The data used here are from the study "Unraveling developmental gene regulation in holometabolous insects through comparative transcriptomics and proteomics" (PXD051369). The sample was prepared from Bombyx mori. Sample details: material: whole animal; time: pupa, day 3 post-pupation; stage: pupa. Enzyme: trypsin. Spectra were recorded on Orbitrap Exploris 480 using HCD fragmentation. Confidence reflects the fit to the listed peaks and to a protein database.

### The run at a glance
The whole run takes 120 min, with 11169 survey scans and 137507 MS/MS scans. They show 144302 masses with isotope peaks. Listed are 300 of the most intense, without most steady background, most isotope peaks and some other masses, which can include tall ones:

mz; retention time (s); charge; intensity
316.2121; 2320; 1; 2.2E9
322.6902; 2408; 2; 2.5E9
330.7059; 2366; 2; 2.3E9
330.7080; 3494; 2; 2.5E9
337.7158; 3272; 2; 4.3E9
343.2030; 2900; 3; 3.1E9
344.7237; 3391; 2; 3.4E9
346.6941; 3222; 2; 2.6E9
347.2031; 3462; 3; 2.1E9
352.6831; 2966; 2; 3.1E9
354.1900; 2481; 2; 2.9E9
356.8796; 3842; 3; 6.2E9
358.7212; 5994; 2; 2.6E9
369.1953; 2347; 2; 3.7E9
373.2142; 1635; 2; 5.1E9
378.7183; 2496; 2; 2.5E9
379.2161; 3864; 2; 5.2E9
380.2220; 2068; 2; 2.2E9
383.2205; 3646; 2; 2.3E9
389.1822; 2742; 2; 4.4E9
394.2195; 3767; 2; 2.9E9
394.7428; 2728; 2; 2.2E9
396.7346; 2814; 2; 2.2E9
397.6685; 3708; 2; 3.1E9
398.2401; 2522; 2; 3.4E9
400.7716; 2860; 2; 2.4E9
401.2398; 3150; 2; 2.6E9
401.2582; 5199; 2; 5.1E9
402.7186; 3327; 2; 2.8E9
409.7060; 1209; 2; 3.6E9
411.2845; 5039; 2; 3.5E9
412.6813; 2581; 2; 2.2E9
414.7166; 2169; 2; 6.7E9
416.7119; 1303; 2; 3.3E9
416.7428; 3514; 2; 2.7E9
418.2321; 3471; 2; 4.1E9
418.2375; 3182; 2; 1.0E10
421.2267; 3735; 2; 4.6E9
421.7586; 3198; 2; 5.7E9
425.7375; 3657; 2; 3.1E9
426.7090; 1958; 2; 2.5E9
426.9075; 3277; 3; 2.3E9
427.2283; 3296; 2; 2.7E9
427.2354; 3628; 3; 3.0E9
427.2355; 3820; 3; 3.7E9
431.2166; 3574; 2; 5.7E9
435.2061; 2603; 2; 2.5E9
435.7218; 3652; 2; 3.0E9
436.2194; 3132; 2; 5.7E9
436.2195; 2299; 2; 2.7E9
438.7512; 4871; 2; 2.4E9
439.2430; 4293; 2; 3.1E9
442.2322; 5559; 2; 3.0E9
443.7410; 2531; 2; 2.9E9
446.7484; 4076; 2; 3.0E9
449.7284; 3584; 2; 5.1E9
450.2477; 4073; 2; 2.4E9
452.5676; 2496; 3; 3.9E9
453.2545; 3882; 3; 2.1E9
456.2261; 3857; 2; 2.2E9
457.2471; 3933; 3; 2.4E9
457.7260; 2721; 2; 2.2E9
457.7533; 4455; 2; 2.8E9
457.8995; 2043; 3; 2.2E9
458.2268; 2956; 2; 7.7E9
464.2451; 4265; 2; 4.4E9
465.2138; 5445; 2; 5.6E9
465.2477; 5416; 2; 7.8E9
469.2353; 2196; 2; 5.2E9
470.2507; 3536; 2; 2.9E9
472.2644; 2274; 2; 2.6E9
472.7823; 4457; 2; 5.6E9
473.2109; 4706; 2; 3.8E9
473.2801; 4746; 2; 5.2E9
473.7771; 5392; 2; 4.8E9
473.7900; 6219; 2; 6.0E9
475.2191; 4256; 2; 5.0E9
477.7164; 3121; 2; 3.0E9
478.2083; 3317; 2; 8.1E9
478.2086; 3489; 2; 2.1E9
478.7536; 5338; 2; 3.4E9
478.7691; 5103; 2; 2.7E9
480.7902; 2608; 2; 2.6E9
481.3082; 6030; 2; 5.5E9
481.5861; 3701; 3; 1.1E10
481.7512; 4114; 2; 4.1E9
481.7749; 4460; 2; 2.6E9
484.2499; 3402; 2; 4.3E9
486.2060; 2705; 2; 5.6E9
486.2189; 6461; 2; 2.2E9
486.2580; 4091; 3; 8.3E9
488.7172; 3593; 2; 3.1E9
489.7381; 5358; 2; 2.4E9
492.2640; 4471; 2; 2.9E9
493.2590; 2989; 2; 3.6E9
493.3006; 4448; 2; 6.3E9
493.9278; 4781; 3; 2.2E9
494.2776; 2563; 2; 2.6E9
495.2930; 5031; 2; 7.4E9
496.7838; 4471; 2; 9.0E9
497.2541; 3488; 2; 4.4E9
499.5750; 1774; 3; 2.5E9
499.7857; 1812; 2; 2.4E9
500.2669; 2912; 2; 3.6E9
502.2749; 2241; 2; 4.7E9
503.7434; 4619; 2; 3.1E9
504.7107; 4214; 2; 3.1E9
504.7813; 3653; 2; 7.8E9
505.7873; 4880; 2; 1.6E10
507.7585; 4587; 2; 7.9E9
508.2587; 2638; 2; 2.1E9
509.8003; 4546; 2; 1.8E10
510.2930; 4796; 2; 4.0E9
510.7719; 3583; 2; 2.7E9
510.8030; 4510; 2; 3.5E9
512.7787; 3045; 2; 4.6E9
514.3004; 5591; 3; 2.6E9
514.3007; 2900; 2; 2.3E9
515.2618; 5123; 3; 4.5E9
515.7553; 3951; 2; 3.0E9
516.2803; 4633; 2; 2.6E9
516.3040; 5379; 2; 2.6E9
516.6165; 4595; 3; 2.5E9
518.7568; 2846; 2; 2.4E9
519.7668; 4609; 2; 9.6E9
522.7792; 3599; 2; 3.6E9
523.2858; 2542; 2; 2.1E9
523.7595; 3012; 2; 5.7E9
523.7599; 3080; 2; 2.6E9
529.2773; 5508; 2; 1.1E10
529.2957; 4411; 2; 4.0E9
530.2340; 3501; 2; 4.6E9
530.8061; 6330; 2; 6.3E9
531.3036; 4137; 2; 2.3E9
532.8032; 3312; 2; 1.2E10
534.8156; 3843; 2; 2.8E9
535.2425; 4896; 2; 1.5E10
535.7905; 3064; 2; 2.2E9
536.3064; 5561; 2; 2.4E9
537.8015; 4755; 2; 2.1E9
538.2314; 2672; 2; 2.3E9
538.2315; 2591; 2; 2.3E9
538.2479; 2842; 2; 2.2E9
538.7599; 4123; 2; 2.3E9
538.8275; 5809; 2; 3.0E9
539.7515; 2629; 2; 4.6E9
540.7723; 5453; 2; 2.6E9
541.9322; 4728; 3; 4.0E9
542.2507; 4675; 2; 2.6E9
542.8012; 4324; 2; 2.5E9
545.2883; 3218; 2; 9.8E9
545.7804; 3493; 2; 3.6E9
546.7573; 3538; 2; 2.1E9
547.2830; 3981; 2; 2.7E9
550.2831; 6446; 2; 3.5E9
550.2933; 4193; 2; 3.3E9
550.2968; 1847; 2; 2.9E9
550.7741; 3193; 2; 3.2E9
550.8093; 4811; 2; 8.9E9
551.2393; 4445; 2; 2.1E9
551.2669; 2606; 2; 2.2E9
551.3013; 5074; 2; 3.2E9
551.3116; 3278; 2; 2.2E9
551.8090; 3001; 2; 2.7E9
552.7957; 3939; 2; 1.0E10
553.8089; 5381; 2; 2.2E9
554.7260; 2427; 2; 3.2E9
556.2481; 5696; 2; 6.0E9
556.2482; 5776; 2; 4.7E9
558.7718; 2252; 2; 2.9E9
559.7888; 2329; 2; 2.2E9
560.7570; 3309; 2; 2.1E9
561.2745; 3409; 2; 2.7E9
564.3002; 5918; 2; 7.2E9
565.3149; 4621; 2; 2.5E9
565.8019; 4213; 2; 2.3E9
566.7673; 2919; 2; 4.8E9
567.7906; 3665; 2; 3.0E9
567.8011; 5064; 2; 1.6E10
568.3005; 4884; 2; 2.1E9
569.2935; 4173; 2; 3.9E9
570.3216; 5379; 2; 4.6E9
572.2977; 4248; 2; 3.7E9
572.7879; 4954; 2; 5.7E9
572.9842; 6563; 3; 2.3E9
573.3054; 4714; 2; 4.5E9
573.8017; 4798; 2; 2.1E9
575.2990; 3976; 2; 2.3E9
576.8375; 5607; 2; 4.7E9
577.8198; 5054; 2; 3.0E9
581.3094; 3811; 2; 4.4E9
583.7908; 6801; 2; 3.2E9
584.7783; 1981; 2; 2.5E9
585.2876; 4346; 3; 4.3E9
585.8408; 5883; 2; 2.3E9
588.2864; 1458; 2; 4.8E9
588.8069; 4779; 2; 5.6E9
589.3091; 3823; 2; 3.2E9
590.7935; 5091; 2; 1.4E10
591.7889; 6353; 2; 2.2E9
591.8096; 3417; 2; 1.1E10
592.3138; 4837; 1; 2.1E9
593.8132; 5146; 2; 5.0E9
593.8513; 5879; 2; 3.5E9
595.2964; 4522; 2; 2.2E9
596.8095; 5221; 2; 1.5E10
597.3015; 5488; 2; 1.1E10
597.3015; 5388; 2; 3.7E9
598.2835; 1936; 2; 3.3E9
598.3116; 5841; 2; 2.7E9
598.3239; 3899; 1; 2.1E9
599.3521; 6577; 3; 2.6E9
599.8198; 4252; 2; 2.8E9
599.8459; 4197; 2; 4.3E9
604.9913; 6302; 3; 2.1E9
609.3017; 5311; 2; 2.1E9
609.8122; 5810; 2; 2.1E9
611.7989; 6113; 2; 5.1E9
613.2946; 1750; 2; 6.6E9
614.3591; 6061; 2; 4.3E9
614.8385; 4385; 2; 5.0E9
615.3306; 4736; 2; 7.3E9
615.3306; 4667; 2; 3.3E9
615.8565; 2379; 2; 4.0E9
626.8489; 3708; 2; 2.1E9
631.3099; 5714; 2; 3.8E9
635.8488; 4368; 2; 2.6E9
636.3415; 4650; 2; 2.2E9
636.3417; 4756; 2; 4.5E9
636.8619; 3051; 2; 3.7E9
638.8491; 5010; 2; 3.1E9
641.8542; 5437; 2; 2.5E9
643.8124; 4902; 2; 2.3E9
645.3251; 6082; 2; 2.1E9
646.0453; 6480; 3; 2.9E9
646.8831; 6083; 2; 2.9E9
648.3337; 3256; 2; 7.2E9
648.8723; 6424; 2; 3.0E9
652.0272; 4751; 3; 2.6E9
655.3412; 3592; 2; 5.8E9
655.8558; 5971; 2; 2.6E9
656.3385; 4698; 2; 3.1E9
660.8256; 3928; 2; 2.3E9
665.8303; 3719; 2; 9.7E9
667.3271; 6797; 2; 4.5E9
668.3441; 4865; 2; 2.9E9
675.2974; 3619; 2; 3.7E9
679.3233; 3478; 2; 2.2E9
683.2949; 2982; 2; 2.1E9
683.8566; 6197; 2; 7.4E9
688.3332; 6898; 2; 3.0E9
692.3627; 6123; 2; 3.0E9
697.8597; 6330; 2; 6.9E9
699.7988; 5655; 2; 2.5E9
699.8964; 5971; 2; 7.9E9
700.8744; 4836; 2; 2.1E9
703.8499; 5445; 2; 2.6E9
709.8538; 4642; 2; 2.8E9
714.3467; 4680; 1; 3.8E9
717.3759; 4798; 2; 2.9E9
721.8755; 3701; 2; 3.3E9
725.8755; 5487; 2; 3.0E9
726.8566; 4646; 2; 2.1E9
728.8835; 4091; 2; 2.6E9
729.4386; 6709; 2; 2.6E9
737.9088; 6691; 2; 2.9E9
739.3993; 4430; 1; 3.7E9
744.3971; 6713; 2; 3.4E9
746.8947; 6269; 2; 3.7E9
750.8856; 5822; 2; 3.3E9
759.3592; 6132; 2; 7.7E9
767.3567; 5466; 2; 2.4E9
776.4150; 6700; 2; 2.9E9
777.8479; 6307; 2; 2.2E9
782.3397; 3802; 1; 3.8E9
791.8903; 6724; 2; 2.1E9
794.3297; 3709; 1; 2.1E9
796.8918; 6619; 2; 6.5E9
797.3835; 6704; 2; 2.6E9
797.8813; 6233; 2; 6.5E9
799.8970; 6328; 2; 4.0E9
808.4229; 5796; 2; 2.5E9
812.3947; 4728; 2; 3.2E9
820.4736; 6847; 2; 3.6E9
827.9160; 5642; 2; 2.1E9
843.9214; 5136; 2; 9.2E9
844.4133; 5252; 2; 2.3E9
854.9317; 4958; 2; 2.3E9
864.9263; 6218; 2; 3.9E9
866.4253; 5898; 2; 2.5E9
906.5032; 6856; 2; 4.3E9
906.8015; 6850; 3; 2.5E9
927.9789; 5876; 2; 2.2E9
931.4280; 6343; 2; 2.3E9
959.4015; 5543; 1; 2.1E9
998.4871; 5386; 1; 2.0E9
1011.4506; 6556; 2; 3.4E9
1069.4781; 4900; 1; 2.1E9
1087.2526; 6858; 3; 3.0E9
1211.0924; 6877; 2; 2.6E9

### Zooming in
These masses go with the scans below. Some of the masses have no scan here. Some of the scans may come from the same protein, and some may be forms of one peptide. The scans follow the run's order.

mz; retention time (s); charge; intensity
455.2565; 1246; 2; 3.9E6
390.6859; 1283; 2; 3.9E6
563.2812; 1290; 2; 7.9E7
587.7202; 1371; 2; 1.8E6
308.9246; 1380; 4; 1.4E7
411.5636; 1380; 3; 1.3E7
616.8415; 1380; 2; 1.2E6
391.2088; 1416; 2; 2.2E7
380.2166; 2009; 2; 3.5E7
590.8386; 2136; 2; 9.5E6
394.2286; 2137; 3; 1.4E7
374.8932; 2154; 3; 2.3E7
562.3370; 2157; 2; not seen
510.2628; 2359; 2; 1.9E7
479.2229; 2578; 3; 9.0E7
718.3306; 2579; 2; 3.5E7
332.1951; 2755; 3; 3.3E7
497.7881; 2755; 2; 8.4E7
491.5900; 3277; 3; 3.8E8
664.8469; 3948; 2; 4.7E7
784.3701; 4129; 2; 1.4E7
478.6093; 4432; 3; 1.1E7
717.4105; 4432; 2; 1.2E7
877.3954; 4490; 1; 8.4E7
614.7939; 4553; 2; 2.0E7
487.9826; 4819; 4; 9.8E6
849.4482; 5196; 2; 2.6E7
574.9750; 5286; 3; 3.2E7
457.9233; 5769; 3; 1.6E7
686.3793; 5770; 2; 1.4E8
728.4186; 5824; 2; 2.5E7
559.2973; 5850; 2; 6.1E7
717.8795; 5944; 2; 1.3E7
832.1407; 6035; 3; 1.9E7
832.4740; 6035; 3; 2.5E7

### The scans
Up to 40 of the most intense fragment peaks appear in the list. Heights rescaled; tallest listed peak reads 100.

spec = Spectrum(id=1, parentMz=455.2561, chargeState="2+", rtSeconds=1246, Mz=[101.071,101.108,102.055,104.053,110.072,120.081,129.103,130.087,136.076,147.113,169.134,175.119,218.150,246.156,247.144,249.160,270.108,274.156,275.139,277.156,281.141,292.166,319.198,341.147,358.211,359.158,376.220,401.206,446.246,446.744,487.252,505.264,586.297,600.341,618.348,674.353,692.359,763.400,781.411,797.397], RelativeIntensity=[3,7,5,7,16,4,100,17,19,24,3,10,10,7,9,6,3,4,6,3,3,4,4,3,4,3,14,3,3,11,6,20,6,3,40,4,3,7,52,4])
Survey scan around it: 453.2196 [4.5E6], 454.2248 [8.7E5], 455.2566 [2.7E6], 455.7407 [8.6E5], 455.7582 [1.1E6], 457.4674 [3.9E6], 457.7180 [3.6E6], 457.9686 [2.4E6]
Ranked matches:
1) KYIEGTAK, 0.99
Interpreted peaks: 101.108 a1 | 102.055 Imm-E | 129.103 y1-H2O | 130.087 y1-NH3 | 136.076 Imm-Y | 147.113 y1 | 218.150 y2 | 249.160 internal YI-CO | 274.156 b2-H2O | 275.139 b2-NH3 | 277.156 internal YI | 292.166 b2 | 319.198 y3 | 358.211 y4-H2O | 359.158 internal EGTA | 376.220 y4 | 401.206 internal IEGT | 446.744 precursor-NH3++ | 487.252 y5-H2O | 505.264 y5 | 600.341 y6-H2O | 618.348 y6 | 674.353 b6-H2O | 692.359 b6 | 763.400 b7 | 781.411 y7

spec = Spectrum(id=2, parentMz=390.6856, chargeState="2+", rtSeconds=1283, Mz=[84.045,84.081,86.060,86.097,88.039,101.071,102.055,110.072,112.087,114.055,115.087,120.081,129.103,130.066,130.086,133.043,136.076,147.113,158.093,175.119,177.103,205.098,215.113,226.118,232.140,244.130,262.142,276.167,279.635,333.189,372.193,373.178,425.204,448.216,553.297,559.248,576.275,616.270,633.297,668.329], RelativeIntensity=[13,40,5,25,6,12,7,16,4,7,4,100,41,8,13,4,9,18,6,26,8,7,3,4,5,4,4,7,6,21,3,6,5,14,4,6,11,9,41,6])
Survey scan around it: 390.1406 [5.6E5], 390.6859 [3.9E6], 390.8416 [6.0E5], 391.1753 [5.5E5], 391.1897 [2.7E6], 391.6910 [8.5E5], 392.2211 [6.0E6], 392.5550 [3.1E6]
Ranked matches:
1) FGQDTGR, 0.99
Interpreted peaks: 84.045 Imm-Q-NH3 | 88.039 Imm-D | 101.071 Imm-Q | 112.087 Imm-R-NH3 | 120.081 Imm-F | 158.093 y1-NH3 | 175.119 y1 | 177.103 a2 | 205.098 b2 | 215.113 y2-NH3 | 232.140 y2 | 279.635 y5-H2O++ | 333.189 y3 | 448.216 y4 | 559.248 y5-NH3 | 576.275 y5 | 616.270 y6-NH3 | 633.297 y6

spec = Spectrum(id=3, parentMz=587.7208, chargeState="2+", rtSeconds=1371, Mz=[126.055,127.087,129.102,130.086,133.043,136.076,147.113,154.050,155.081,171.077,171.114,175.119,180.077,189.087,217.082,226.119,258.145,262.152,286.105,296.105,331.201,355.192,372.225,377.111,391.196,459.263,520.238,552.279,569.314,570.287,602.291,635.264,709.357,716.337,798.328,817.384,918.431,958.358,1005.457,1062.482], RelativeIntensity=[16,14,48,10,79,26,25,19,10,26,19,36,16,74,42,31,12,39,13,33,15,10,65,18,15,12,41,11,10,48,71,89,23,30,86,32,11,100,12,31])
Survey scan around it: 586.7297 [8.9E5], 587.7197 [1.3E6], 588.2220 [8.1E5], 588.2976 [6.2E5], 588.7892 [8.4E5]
Ranked matches:
1) SEC[+57.0215]YDEESR, 0.98
Interpreted peaks: 133.043 Imm-C(cam) | 136.076 Imm-Y | 175.119 y1 | 189.087 a2 | 217.082 b2 | 262.152 y2 | 377.111 b3 | 391.196 y3 | 520.238 y4 | 635.264 y5 | 798.328 y6 | 958.358 y7
Probably co-isolated: LGSTTNPSNER [z=2] - 171.114 b2 | 258.145 b3 | 602.291 y5 | 716.337 y6 | 817.384 y7 | 918.431 y8 | 1005.457 y9 | 1062.482 y10

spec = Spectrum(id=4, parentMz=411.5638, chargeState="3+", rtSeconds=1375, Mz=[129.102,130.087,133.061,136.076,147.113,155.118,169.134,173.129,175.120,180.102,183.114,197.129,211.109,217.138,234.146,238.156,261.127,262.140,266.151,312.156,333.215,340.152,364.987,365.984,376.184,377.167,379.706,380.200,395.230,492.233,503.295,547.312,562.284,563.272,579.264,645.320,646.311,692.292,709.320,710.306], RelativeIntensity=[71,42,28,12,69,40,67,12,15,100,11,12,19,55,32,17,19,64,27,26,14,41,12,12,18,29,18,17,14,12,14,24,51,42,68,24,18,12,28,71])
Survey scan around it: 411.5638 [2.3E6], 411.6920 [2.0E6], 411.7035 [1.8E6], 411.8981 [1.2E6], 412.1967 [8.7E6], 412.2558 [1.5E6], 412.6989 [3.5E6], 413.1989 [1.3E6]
Ranked matches:
1) VTQHAHVEAIK, 0.60
Interpreted peaks: 129.102 y1-H2O | 130.087 y1-NH3 | 147.113 y1 | 173.129 a2 | 183.114 b2-H2O | 312.156 b3-NH3

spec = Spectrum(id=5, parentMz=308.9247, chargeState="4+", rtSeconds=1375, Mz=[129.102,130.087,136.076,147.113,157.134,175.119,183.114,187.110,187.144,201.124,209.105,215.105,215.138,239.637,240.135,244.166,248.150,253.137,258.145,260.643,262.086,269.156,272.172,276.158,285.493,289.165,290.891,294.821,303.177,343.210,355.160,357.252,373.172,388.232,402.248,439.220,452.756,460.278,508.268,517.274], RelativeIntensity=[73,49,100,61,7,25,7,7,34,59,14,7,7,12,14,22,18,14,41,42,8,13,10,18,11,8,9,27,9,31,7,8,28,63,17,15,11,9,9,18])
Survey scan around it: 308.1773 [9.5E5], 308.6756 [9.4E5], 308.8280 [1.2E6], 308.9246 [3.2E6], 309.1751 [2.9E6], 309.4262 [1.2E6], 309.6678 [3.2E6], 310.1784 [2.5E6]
Ranked matches:
1) VTQHAHVEAIK, 0.90
Interpreted peaks: 129.102 y1-H2O | 130.087 y1-NH3 | 147.113 y1 | 183.114 b2-H2O | 201.124 b2 | 452.756 y8++ | 460.278 y4 | 508.268 y9-NH3++

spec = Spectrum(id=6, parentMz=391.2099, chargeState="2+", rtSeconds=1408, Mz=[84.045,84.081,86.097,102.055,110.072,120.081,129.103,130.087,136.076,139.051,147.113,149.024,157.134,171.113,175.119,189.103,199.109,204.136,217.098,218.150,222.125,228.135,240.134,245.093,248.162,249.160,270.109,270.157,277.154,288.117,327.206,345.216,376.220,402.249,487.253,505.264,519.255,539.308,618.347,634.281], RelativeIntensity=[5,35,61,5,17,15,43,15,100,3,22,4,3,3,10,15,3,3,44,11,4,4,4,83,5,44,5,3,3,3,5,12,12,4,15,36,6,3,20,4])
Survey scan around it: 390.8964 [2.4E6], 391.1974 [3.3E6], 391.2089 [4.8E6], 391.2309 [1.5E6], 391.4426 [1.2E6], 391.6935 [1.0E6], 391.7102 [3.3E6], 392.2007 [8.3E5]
Against scan 1, this peptide measures about 128.09 Da lighter. The peaks in common include that scan's y1, y2, y4, y5 and y6.
Ranked matches:
1) YIEGTAK, 0.99
Interpreted peaks: 84.045 Imm-E-H2O | 84.081 Imm-K-NH3 | 86.097 Imm-L/I | 102.055 Imm-E | 129.103 y1-H2O | 130.087 y1-NH3 | 136.076 Imm-Y | 147.113 y1 | 218.150 y2 | 249.160 a2 | 277.154 b2 | 376.220 y4 | 487.253 y5-H2O | 505.264 y5 | 618.347 y6

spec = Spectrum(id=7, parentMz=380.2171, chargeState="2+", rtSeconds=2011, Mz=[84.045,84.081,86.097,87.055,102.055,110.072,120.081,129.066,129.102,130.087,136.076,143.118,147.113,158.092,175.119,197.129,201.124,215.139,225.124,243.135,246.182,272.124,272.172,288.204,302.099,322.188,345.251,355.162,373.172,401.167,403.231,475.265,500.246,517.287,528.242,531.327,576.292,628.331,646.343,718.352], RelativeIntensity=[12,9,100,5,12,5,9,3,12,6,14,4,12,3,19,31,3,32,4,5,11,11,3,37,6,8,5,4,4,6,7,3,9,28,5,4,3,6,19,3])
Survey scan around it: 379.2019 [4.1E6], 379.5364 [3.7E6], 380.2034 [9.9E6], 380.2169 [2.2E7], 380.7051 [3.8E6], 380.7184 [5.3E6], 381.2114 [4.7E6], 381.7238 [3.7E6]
Ranked matches:
1) LEGDVVK, 0.85
Interpreted peaks: 84.045 Imm-E-H2O | 84.081 Imm-K-NH3 | 86.097 Imm-L/I | 102.055 Imm-E | 129.102 y1-H2O | 130.087 y1-NH3 | 147.113 y1 | 215.139 a2 | 225.124 b2-H2O | 243.135 b2 | 246.182 y2 | 272.124 internal GDV | 302.099 internal EGD | 345.251 y3 | 401.167 internal EGDV | 628.331 y6-H2O | 646.343 y6

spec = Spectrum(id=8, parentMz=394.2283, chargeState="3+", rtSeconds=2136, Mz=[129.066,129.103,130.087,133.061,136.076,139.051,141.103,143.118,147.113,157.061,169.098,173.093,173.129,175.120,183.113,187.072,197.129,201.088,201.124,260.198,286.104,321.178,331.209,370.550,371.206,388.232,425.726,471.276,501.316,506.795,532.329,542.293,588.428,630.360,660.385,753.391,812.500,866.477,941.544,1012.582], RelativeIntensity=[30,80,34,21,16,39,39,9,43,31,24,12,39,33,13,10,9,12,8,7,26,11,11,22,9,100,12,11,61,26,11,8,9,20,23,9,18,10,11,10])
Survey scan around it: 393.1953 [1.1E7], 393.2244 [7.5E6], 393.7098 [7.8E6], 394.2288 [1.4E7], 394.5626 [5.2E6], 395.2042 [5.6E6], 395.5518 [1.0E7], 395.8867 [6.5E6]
Ranked matches:
1) APAEAERPVLK, 0.99
Interpreted peaks: 129.103 y1-H2O | 130.087 y1-NH3 | 141.103 a2 | 147.113 y1 | 169.098 b2 | 260.198 y2 | 370.550 y10+++ | 471.276 y8++ | 506.795 y9++ | 812.500 y7 | 941.544 y8 | 1012.582 y9

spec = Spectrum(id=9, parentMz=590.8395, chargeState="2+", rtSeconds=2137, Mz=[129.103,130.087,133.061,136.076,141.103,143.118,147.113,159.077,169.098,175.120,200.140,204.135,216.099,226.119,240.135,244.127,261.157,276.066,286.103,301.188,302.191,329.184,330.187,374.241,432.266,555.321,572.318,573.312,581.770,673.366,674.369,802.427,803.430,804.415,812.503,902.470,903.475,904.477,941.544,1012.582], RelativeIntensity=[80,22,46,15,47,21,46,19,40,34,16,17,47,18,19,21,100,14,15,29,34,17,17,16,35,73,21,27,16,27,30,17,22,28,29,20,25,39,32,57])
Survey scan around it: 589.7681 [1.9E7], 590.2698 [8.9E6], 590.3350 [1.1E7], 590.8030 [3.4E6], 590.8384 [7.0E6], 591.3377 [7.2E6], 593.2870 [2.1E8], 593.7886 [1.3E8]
The same neutral mass as scan 8, in a different charge state and at about the same time. Shared peaks include that scan's b2, y1, y7, y8 and y9.
Ranked matches:
1) APAEAERPVLK, 0.99
Interpreted peaks: 129.103 y1-H2O | 130.087 y1-NH3 | 141.103 a2 | 147.113 y1 | 169.098 b2 | 240.135 b3 | 555.321 y10++ | 812.503 y7 | 903.475 b9-H2O | 941.544 y8 | 1012.582 y9

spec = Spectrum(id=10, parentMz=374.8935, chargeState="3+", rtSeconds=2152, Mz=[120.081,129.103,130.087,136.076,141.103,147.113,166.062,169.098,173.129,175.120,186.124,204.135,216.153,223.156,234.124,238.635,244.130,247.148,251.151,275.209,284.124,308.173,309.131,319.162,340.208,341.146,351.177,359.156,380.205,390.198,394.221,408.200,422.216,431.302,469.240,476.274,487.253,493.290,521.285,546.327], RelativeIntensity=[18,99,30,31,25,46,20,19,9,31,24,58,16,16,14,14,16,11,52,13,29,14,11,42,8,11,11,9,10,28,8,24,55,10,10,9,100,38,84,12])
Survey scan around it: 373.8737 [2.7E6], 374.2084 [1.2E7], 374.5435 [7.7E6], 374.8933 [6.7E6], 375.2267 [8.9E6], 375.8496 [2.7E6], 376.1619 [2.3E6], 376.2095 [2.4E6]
Ranked matches:
1) NVHIIDGVKK, 0.90
Interpreted peaks: 129.103 y1-H2O | 130.087 y1-NH3 | 147.113 y1 | 186.124 a2 | 216.153 y4++ | 275.209 y2 | 351.177 b3 | 431.302 y4 | 546.327 y5

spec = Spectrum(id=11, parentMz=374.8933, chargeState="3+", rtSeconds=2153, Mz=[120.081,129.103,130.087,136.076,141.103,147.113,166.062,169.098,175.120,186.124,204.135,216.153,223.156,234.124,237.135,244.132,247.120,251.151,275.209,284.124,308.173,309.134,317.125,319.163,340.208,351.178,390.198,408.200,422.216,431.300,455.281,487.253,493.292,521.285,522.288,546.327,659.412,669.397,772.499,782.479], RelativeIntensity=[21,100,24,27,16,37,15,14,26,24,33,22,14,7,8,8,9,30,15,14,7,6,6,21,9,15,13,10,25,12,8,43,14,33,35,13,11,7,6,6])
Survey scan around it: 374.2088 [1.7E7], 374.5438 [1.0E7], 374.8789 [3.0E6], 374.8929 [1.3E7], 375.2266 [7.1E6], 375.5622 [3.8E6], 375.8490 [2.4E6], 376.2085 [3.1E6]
The same precursor as scan 10 and at about the same time. The peaks in common include that scan's b3, y1, y2, y4, y4++ and y5.
Ranked matches:
1) NVHIIDGVKK, 0.99
Interpreted peaks: 129.103 y1-H2O | 130.087 y1-NH3 | 147.113 y1 | 186.124 a2 | 216.153 y4++ | 275.209 y2 | 351.178 b3 | 431.300 y4 | 455.281 y8++ | 546.327 y5 | 659.412 y6 | 772.499 y7

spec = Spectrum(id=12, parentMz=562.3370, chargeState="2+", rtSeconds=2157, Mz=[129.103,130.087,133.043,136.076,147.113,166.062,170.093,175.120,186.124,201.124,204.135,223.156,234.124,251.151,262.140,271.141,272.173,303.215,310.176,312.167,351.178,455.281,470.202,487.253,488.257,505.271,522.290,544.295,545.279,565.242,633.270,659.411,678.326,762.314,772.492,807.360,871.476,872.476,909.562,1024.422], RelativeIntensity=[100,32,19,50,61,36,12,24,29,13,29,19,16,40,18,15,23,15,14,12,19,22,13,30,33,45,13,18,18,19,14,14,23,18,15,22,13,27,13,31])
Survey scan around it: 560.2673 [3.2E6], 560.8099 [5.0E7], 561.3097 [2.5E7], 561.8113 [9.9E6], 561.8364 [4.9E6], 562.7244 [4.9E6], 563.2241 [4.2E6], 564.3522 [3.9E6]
Ranked matches:
1) NVHIIDGVKK selected as M+1, 0.80
Interpreted peaks: 129.103 y1-H2O | 130.087 y1-NH3 | 147.113 y1 | 186.124 a2 | 351.178 b3 | 455.281 y8++ | 659.411 y6 | 772.492 y7 | 909.562 y8

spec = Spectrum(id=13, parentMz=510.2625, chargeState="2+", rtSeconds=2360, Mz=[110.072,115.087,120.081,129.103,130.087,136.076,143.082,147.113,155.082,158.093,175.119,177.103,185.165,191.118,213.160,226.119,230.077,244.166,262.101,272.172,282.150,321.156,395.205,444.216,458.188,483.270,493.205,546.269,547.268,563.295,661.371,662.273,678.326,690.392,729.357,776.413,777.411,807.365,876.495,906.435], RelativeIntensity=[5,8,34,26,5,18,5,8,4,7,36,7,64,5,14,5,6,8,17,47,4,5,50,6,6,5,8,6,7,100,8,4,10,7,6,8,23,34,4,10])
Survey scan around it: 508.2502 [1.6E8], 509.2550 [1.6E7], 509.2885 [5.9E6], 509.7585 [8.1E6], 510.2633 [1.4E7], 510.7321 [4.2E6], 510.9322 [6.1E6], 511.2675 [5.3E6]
Ranked matches:
1) LVEDPQYR, 0.99
Interpreted peaks: 136.076 Imm-Y | 158.093 y1-NH3 | 175.119 y1 | 185.165 a2 | 213.160 b2 | 226.119 internal PQ | 282.150 y4++ | 321.156 y2-NH3 | 546.269 y4-NH3 | 563.295 y4 | 678.326 y5 | 807.365 y6 | 906.435 y7

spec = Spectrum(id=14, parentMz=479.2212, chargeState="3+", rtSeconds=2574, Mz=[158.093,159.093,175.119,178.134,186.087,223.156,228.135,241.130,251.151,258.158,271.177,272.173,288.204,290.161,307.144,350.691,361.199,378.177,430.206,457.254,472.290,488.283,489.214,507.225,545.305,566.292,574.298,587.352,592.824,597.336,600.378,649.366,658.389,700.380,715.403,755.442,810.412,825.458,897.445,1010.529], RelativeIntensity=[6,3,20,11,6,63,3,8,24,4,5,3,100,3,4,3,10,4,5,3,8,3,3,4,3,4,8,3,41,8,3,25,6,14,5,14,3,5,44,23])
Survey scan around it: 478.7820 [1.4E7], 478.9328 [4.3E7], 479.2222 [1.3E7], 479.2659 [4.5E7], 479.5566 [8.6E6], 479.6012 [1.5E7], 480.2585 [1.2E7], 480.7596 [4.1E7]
Ranked matches:
1) LVHTDFSEEAC[+57.0215]K, 0.90
Interpreted peaks: 307.144 y2 | 378.177 y3 | 489.214 y4-H2O | 507.225 y4 | 566.292 b5

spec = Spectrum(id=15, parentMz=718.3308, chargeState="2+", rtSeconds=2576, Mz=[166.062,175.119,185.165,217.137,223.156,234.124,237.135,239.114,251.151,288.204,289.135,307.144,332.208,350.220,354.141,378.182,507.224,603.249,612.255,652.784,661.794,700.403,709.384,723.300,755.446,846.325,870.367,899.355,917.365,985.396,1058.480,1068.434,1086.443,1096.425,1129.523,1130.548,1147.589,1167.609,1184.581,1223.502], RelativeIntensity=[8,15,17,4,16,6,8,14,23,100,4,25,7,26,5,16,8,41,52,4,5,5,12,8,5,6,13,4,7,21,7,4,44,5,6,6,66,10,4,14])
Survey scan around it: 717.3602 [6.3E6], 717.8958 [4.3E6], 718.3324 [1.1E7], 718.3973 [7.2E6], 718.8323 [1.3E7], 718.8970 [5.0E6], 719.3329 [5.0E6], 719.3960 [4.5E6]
Same neutral mass as scan 14, in a different charge state and at about the same time. Recurring here: that scan's y2, y3 and y4.
Ranked matches:
1) LVHTDFSEEAC[+57.0215]K, 0.99
Interpreted peaks: 185.165 a2 | 237.135 internal VH | 239.114 internal HT | 289.135 y2-H2O | 307.144 y2 | 332.208 b3-H2O | 350.220 b3 | 354.141 internal HTD | 378.182 y3 | 507.224 y4 | 603.249 y10-H2O++ | 612.255 y10++ | 652.784 y11-H2O++ | 661.794 y11++ | 723.300 y6 | 870.367 y7 | 985.396 y8 | 1058.480 b9 | 1068.434 y9-H2O | 1086.443 y9 | 1129.523 b10 | 1223.502 y10

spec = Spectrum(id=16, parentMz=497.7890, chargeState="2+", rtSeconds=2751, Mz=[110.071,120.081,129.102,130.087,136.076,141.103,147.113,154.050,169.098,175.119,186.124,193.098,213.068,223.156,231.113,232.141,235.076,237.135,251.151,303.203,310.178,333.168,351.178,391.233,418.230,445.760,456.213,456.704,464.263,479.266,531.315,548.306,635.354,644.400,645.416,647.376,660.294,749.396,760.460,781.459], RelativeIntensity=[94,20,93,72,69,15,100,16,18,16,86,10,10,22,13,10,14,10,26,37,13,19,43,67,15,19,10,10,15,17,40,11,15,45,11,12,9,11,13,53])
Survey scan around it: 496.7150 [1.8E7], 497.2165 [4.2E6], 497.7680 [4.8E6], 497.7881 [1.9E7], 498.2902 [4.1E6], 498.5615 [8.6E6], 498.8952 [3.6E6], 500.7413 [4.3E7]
Against scan 11, this peptide measures about 128.09 Da lighter. Recurring here: scan 11's b3 and y1. Shifted by that mass, divided by the ion's charge: scan 11's y4 to 303.203 (y3 here), y5 to 418.230 (y4 here), y6 to 531.315 (y5 here), y7 to 644.400 (y6 here), y8++ to 391.233 (y7++ here).
Ranked matches:
1) NVHIIDGVK, 0.99
Interpreted peaks: 110.071 Imm-H | 129.102 y1-H2O | 130.087 y1-NH3 | 147.113 y1 | 186.124 a2 | 223.156 internal HI-CO | 237.135 internal VH | 251.151 internal HI | 303.203 y3 | 333.168 b3-H2O | 351.178 b3 | 391.233 y7++ | 418.230 y4 | 464.263 b4 | 479.266 internal HIID | 531.315 y5 | 644.400 y6 | 749.396 b7 | 781.459 y7

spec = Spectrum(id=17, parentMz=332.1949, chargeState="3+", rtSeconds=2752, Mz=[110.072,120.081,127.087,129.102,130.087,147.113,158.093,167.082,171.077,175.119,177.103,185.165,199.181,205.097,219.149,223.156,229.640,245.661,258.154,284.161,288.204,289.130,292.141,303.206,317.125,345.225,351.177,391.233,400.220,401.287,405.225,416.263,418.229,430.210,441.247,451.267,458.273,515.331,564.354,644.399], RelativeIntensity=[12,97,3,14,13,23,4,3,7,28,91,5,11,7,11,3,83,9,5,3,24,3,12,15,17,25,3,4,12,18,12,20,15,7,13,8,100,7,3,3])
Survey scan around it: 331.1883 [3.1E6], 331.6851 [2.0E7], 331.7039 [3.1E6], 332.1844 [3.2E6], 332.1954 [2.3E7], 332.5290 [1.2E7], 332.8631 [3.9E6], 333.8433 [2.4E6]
The same neutral mass as scan 16, in a different charge state and at about the same time. Recurring here: scan 16's b3, y1, y3, y4, y6 and y7++.
Ranked matches:
1) NVHIIDGVK, 0.90
Interpreted peaks: 110.072 Imm-H | 129.102 y1-H2O | 130.087 y1-NH3 | 147.113 y1 | 303.206 y3 | 351.177 b3 | 391.233 y7++ | 400.220 y4-H2O | 418.229 y4 | 644.399 y6

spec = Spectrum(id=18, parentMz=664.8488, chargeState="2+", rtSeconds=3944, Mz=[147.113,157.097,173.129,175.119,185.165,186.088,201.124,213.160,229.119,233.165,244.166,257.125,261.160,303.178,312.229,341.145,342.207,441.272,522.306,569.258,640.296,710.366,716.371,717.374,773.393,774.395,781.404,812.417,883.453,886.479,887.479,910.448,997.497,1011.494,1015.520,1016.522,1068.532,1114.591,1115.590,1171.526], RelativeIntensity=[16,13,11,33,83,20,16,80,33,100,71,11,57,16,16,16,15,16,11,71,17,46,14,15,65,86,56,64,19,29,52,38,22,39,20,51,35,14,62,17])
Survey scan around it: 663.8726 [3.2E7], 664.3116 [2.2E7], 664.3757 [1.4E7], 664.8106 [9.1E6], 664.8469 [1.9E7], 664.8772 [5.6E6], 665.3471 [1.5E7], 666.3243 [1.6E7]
Ranked matches:
1) FLANAPENIDPK, 0.99
Interpreted peaks: 147.113 y1 | 233.165 a2 | 244.166 y2 | 257.125 internal ANA | 261.160 b2 | 341.145 internal PEN | 569.258 internal PENID | 812.417 y7 | 883.453 y8 | 997.497 y9 | 1068.532 y10
Probably co-isolated: VIVEIGGQVEQR [z=2] - 175.119 y1 | 213.160 b2 | 303.178 y2 | 312.229 b3 | 441.272 b4 | 716.371 y6 | 773.393 y7 | 886.479 y8 | 1015.520 y9 | 1114.591 y10

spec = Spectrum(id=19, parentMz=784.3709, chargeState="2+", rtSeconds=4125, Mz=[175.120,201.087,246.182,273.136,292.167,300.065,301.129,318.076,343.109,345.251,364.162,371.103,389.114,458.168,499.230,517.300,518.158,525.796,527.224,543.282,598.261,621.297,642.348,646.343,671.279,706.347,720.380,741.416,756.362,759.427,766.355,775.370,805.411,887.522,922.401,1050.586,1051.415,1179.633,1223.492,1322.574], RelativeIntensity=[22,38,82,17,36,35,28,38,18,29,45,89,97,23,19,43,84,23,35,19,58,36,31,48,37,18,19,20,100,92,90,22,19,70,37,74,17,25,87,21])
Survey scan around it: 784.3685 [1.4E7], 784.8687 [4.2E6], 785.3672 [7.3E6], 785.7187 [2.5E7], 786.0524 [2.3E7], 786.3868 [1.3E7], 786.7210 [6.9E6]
Compared with scan 7, the neutral mass is about 808.31 Da heavier. Recurring here: scan 7's y2, y3 and y6.
Ranked matches:
1) C[+39.9949]SSAEYKLEGDVVK, 0.70
Interpreted peaks: 201.087 internal AE | 246.182 y2 | 292.167 internal YK | 300.065 b3-H2O | 318.076 b3 | 345.251 y3 | 371.103 b4-H2O | 389.114 b4 | 517.300 y5 | 518.158 b5 | 525.796 y9++ | 646.343 y6 | 741.416 y7-H2O | 759.427 y7 | 775.370 precursor-H2O++ | 887.522 y8 | 922.401 b8 | 1050.586 y9 | 1179.633 y10 | 1223.492 b11

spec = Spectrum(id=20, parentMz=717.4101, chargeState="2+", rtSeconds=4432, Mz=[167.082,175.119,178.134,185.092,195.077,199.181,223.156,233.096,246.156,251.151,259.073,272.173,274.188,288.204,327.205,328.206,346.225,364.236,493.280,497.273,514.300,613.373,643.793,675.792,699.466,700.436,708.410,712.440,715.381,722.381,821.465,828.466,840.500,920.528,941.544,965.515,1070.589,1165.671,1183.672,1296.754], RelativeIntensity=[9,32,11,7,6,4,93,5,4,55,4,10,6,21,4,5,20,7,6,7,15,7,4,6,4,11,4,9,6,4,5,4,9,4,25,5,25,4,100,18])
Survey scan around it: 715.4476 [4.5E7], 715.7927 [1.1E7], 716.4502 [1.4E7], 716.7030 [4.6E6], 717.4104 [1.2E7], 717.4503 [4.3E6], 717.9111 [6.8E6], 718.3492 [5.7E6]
Ranked matches:
1) HILETQVVPELR, 0.99
Interpreted peaks: 175.119 y1 | 223.156 a2 | 251.151 b2 | 288.204 y2 | 327.205 internal QVV | 346.225 b3-H2O | 364.236 b3 | 493.280 b4 | 497.273 y4-NH3 | 514.300 y4 | 613.373 y5 | 708.410 precursor-H2O++ | 712.440 y6 | 722.381 b6 | 821.465 b7 | 840.500 y7 | 920.528 b8 | 941.544 y8 | 1070.589 y9 | 1165.671 y10-H2O | 1183.672 y10 | 1296.754 y11

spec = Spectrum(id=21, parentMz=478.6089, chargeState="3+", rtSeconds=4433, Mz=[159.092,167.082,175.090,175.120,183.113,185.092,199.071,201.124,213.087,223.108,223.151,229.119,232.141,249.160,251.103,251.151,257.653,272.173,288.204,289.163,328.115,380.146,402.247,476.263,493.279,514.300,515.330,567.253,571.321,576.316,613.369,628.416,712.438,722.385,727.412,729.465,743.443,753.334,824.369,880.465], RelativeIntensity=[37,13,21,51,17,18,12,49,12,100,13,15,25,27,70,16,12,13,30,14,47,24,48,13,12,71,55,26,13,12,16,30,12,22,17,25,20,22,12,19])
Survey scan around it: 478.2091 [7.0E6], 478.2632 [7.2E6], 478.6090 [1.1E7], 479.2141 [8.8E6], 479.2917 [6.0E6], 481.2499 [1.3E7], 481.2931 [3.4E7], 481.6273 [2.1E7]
Same neutral mass as scan 20, at another charge and at about the same time. The peaks in common include scan 20's b2, b4, b6, y1, y2, y4, y5 and y6.
Ranked matches:
1) HILETQVVPELR, 0.99
Interpreted peaks: 175.120 y1 | 251.151 b2 | 257.653 y4++ | 288.204 y2 | 493.279 b4 | 514.300 y4 | 576.316 b5-H2O | 613.369 y5 | 712.438 y6 | 722.385 b6

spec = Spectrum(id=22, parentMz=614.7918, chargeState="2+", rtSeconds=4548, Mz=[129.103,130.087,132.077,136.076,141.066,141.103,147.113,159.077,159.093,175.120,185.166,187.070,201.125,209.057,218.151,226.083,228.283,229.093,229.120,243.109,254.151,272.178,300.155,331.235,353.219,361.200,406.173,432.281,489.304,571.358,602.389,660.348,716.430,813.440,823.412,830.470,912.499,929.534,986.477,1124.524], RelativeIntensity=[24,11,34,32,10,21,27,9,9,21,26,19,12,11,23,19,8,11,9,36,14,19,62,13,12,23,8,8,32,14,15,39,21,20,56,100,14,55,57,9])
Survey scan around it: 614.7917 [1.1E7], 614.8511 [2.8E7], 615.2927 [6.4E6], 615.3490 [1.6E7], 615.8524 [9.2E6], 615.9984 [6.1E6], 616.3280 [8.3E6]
Ranked matches:
1) NQYYGLEWR, 0.99
Interpreted peaks: 136.076 Imm-Y | 159.093 Imm-W | 175.120 y1 | 226.083 b2-NH3 | 243.109 b2 | 361.200 y2 | 406.173 b3 | 660.348 y5 | 823.412 y6 | 986.477 y7
Probably co-isolated: ADLVNNLGTIAK [z=2] - 147.113 y1 | 187.070 b2 | 218.151 y2 | 300.155 b3 | 331.235 y3 | 432.281 y4 | 489.304 y5 | 602.389 y6 | 716.430 y7 | 830.470 y8

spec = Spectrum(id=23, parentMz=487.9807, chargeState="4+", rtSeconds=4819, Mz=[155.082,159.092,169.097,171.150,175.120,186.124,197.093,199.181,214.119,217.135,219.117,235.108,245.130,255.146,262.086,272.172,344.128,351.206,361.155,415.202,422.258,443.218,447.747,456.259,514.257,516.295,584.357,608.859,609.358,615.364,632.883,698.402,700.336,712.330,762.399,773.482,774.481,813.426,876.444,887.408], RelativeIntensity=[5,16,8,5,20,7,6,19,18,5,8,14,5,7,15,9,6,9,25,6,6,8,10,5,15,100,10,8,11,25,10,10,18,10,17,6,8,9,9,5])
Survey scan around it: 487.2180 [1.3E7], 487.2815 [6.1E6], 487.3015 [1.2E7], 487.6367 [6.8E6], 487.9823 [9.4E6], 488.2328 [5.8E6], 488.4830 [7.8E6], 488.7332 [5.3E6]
Ranked matches:
1) YGDKPEDSPFLWAHMR, 0.90
Interpreted peaks: 159.092 Imm-W | 175.120 y1 | 443.218 y3 | 514.257 y4 | 700.336 y5 | 813.426 y6

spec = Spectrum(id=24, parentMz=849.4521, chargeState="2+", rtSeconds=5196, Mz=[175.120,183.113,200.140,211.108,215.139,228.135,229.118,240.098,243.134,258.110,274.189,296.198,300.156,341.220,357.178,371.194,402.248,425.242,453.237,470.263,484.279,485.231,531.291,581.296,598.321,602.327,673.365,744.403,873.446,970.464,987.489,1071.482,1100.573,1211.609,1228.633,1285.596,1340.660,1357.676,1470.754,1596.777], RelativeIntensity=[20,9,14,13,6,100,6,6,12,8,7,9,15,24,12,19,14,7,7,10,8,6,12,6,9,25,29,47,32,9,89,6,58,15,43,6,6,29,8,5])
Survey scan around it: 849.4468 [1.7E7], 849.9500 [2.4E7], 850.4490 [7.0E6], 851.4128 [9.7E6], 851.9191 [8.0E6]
Ranked matches:
1) LNLEQLNEAAAEQVR, 0.90
Interpreted peaks: 175.120 y1 | 200.140 a2 | 211.108 b2-NH3 | 215.139 internal LE-CO | 228.135 b2 | 240.098 internal EQ-H2O | 243.134 internal LE | 258.110 internal EQ | 274.189 y2 | 341.220 b3 | 357.178 internal NLE | 371.194 internal LEQ | 402.248 y3 | 453.237 b4-NH3 | 470.263 b4 | 484.279 internal LEQL | 531.291 y4 | 581.296 b5-NH3 | 598.321 b5 | 602.327 y5 | 673.365 y6 | 744.403 y7 | 873.446 y8 | 970.464 y9-NH3 | 987.489 y9 | 1100.573 y10 | 1211.609 y11-NH3 | 1228.633 y11 | 1340.660 y12-NH3 | 1357.676 y12 | 1470.754 y13

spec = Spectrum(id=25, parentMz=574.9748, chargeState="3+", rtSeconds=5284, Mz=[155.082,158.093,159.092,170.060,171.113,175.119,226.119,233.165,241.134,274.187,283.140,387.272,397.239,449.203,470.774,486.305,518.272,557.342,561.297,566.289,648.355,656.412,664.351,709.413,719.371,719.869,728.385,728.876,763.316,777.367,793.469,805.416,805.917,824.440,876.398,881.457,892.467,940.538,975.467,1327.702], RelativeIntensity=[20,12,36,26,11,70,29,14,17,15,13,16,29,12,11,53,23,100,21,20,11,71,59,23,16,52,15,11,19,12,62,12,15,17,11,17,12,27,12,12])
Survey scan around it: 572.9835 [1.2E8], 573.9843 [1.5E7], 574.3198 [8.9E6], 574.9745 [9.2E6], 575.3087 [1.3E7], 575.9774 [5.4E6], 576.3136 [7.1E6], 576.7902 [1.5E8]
Ranked matches:
1) IGPQGSGWFHVAPTLR, 0.99
Interpreted peaks: 155.082 internal GP | 158.093 y1-NH3 | 159.092 Imm-W | 171.113 b2 | 175.119 y1 | 226.119 internal PQ | 283.140 internal GPQ | 397.239 y7++ | 470.774 y8++ | 486.305 y4 | 518.272 y14+++ | 557.342 y5 | 656.412 y6 | 664.351 y12++ | 719.371 y13-H2O++ | 719.869 y13-NH3++ | 728.385 y13++ | 793.469 y7 | 805.416 y15++ | 805.917 y15++ M+1 | 940.538 y8 | 1327.702 y12

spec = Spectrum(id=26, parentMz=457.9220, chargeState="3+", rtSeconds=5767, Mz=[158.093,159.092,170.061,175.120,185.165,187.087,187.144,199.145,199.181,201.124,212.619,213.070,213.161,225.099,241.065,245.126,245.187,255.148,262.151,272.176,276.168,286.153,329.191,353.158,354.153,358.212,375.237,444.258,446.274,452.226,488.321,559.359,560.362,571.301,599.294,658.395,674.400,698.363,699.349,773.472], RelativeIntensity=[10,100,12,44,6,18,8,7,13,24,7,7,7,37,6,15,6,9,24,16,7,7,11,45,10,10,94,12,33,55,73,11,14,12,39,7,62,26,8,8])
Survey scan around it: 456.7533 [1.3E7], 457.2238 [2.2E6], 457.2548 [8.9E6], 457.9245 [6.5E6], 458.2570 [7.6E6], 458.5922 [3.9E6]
Ranked matches:
1) SHQVFVWILSR, 0.99
Interpreted peaks: 158.093 y1-NH3 | 159.092 Imm-W | 175.120 y1 | 201.124 internal LS | 225.099 b2 | 245.126 y2-NH3 | 262.151 y2 | 329.191 y5-NH3++ | 353.158 b3 | 358.212 y3-NH3 | 375.237 y3 | 452.226 b4 | 488.321 y4 | 571.301 a5 | 599.294 b5 | 674.400 y5 | 698.363 b6 | 773.472 y6

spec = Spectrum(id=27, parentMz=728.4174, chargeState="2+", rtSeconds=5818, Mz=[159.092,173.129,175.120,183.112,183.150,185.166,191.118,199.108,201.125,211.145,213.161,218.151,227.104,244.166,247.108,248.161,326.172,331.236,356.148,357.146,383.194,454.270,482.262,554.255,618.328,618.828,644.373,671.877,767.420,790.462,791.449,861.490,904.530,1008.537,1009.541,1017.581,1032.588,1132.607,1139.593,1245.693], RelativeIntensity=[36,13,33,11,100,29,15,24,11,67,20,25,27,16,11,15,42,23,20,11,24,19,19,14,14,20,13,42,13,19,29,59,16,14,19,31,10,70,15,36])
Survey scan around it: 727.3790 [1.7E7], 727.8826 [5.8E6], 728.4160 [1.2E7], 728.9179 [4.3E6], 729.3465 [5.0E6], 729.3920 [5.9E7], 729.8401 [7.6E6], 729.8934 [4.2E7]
Ranked matches:
1) IPLDGVAMQTVLAK, 0.99
Interpreted peaks: 183.150 a2 | 185.166 internal VL-CO | 201.125 y2-NH3 | 211.145 b2 | 213.161 internal VL | 218.151 y2 | 326.172 internal PLD | 331.236 y3 | 383.194 internal PLDG | 482.262 internal PLDGV | 671.877 y13++ | 861.490 y8 | 1017.581 y10 | 1132.607 y11 | 1245.693 y12

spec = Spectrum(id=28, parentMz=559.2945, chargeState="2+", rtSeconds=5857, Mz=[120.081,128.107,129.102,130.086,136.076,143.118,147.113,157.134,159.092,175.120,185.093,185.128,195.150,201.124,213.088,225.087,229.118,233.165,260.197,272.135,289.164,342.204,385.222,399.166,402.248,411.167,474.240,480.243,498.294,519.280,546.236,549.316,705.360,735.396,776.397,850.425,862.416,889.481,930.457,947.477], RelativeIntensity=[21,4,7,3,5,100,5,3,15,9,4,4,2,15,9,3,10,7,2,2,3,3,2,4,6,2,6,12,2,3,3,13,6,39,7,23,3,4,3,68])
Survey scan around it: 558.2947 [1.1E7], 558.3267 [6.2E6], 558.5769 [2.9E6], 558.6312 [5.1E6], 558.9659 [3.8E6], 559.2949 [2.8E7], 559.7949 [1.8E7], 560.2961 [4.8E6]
Ranked matches:
1) DLLAWGDSIK, 0.90
Interpreted peaks: 129.102 y1-H2O | 130.086 y1-NH3 | 147.113 y1 | 159.092 Imm-W | 201.124 a2 | 229.118 b2 | 260.197 y2 | 342.204 b3 | 519.280 y5 | 705.360 y6 | 776.397 y7 | 889.481 y8

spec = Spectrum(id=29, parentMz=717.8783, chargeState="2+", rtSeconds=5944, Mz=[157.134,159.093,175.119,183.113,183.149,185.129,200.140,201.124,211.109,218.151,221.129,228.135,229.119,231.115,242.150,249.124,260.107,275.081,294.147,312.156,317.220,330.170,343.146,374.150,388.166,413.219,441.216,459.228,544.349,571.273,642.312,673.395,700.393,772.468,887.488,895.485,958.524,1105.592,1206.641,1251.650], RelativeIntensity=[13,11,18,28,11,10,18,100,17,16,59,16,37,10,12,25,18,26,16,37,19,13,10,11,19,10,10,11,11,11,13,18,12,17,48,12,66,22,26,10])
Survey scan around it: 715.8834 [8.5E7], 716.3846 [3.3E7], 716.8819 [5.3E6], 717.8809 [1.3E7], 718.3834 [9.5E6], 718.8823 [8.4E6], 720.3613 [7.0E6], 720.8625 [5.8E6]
Ranked matches:
1) EVTFADVENIVAK, 0.99
Interpreted peaks: 200.140 y2-H2O | 201.124 a2 | 211.109 b2-H2O | 218.151 y2 | 221.129 internal TF-CO | 228.135 internal NI | 229.119 b2 | 231.115 internal TF-H2O | 249.124 internal TF | 312.156 b3-H2O | 317.220 y3 | 330.170 b3 | 459.228 b4-H2O | 544.349 y5 | 673.395 y6 | 772.468 y7 | 887.488 y8 | 958.524 y9 | 1105.592 y10 | 1206.641 y11

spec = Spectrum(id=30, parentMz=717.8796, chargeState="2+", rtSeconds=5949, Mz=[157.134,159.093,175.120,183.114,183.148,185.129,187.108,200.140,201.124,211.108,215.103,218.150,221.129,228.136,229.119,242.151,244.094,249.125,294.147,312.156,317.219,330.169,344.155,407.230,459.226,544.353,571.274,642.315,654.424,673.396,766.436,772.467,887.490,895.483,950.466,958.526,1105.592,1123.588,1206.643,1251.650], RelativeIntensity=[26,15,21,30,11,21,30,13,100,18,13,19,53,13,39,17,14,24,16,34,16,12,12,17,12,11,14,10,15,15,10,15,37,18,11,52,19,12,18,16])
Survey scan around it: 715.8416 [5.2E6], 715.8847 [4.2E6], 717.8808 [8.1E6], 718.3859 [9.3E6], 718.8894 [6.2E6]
Same precursor as scan 29 and at about the same time. Shared peaks include scan 29's y3, y5, y6, y7, y8, y9, y10 and y11.
Ranked matches:
1) EVTFADVENIVAK, 0.99
Interpreted peaks: 187.108 internal DV-CO | 200.140 y2-H2O | 201.124 a2 | 211.108 b2-H2O | 215.103 internal DV | 218.150 y2 | 221.129 internal TF-CO | 228.136 internal NI | 229.119 b2 | 244.094 internal EN | 249.125 internal TF | 312.156 b3-H2O | 317.219 y3 | 330.169 b3 | 459.226 b4-H2O | 544.353 y5 | 673.396 y6 | 772.467 y7 | 887.490 y8 | 958.526 y9 | 1105.592 y10 | 1206.643 y11
Probably co-isolated: LAGADIETYLLEK [z=2] - 185.129 b2 | 242.151 b3 | 766.436 y6 | 895.483 y7 | 1123.588 y9 | 1251.650 y11

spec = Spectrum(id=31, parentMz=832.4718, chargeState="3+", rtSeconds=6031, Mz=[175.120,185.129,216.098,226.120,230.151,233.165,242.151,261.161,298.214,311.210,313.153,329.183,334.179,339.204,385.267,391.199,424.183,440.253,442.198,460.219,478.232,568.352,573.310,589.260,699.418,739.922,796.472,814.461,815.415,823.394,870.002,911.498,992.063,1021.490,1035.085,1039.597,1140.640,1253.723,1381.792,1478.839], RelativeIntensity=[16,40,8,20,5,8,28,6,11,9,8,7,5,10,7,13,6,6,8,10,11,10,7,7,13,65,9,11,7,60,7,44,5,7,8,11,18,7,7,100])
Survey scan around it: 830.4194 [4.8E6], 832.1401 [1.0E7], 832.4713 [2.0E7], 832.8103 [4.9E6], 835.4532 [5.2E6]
Ranked matches:
1) AIIQSGSVFIPGAITKPDNSIPIR selected as M+1, 0.90
2) AIIQ[+0.9840]SGSVFIPGAITKPDNSIPIR, 0.05
Deamidation and a 13C precursor both add about 1 Da.
Interpreted peaks (top candidate): 175.120 y1 | 185.129 b2 | 216.098 internal QS | 226.120 internal PGA | 230.151 internal TK | 233.165 internal FI-CO | 242.151 internal IQ | 261.161 internal FI | 298.214 b3 | 329.183 internal IQS | 334.179 internal SVF | 339.204 internal IPGA | 391.199 internal GSVF | 440.253 internal PGAIT | 568.352 y5-NH3 | 699.418 y6 | 739.922 y14++ | 796.472 y15++ | 870.002 y16++ | 911.498 y8 | 1035.085 y20++ | 1039.597 y9 | 1140.640 y10 | 1253.723 y11 | 1381.792 y13 | 1478.839 y14

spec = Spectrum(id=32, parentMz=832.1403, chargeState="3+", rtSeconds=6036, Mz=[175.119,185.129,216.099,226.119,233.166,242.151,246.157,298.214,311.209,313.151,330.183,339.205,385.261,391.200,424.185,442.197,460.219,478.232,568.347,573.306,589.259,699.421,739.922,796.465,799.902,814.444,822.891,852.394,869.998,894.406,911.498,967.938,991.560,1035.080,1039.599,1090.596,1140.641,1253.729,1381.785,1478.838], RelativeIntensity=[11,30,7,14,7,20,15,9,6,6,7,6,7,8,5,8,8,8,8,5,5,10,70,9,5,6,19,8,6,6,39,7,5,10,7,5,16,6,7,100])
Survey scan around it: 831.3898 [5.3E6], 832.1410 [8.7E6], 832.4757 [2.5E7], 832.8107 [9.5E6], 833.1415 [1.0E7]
Ranked matches:
1) AIIQSGSVFIPGAITKPDNSIPIR, 0.99
Interpreted peaks: 175.119 y1 | 185.129 b2 | 216.099 internal QS | 226.119 internal PGA | 242.151 internal IQ | 298.214 b3 | 339.205 internal IPGA | 385.261 y3 | 391.200 internal GSVF | 568.347 y5-NH3 | 699.421 y6 | 739.922 y14++ | 796.465 y15++ | 814.444 y7 | 869.998 y16++ | 911.498 y8 | 991.560 y19++ | 1035.080 y20++ | 1039.599 y9 | 1090.596 y21-NH3++ | 1140.641 y10 | 1253.729 y11 | 1381.785 y13 | 1478.838 y14

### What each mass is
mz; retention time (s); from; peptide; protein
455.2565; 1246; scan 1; KYIEGTAK; Bombyrin (Q95P97)
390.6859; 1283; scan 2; FGQDTGR; Glycogen debranching enzyme (A0A8R2R4E8)
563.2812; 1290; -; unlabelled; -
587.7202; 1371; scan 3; SEC[+57.0215]YDEESR; Glycogen debranching enzyme (A0A8R2R4E8)
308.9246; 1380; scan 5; VTQHAHVEAIK; Glycogen debranching enzyme (A0A8R2R4E8)
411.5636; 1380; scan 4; VTQHAHVEAIK (uncertain); Glycogen debranching enzyme (A0A8R2R4E8), if the peptide is right
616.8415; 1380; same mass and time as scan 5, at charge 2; VTQHAHVEAIK; Glycogen debranching enzyme (A0A8R2R4E8)
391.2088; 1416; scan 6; YIEGTAK; Bombyrin (Q95P97)
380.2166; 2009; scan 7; LEGDVVK; Bombyrin (Q95P97)
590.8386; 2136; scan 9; APAEAERPVLK; Glycogen debranching enzyme (A0A8R2R4E8)
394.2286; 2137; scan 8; APAEAERPVLK; Glycogen debranching enzyme (A0A8R2R4E8)
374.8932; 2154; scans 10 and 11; NVHIIDGVKK; Bombyrin (Q95P97)
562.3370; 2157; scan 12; NVHIIDGVKK selected as M+1 (uncertain); Bombyrin (Q95P97), if the peptide is right
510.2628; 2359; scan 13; LVEDPQYR; Glycogen debranching enzyme (A0A8R2R4E8)
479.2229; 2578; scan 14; LVHTDFSEEAC[+57.0215]K; Bombyrin (Q95P97)
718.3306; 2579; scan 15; LVHTDFSEEAC[+57.0215]K; Bombyrin (Q95P97)
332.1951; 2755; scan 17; NVHIIDGVK; Bombyrin (Q95P97)
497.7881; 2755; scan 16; NVHIIDGVK; Bombyrin (Q95P97)
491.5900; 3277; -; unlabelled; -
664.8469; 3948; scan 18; FLANAPENIDPK; Carboxylic ester hydrolase (A0A8R2R9J0)
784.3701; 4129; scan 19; C[+39.9949]SSAEYKLEGDVVK (uncertain); Bombyrin (Q95P97), if the peptide is right
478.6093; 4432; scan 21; HILETQVVPELR; Glycogen debranching enzyme (A0A8R2R4E8)
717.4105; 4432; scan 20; HILETQVVPELR; Glycogen debranching enzyme (A0A8R2R4E8)
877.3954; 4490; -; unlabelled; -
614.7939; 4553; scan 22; NQYYGLEWR; Glycogen debranching enzyme (A0A8R2R4E8)
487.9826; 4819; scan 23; YGDKPEDSPFLWAHMR; Glycogen debranching enzyme (A0A8R2R4E8)
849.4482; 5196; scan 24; LNLEQLNEAAAEQVR; Glycogen debranching enzyme (A0A8R2R4E8)
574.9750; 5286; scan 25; IGPQGSGWFHVAPTLR; Glycogen debranching enzyme (A0A8R2R4E8)
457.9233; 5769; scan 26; SHQVFVWILSR; Bombyrin (Q95P97)
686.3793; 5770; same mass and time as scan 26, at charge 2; SHQVFVWILSR; Bombyrin (Q95P97)
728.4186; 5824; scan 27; IPLDGVAMQTVLAK; Glycogen debranching enzyme (A0A8R2R4E8)
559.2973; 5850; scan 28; DLLAWGDSIK; Glycogen debranching enzyme (A0A8R2R4E8)
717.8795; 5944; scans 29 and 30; EVTFADVENIVAK; Glycogen debranching enzyme (A0A8R2R4E8)
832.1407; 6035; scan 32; AIIQSGSVFIPGAITKPDNSIPIR; Carboxylic ester hydrolase (A0A8R2R9J0)
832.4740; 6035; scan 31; AIIQSGSVFIPGAITKPDNSIPIR selected as M+1; Carboxylic ester hydrolase (A0A8R2R9J0)

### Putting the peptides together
- Scans 1, 6, 7, 10, 11, 14, 15, 16, 17 and 26: 7 peptides of Bombyrin (Q95P97). These scans cover residues 64-70, 73-89, 139-149 and 177-188 of its 201 residues. Scans 12 and 19 may belong here too.
- Scans 2, 3, 5, 8, 9, 13, 20, 21, 22, 23, 24, 25, 27, 28, 29 and 30: 13 peptides of Glycogen debranching enzyme (A0A8R2R4E8). These scans cover residues 112-120, 168-183, 192-205, 255-274, 345-367, 396-414, 434-442, 452-466, 561-570 and 573-588 of its 1585 residues. Scan 4 may belong here too.
- Scans 18, 31 and 32: 2 peptides of Carboxylic ester hydrolase (A0A8R2R9J0). These scans cover residues 225-248 and 309-320 of its 544 residues.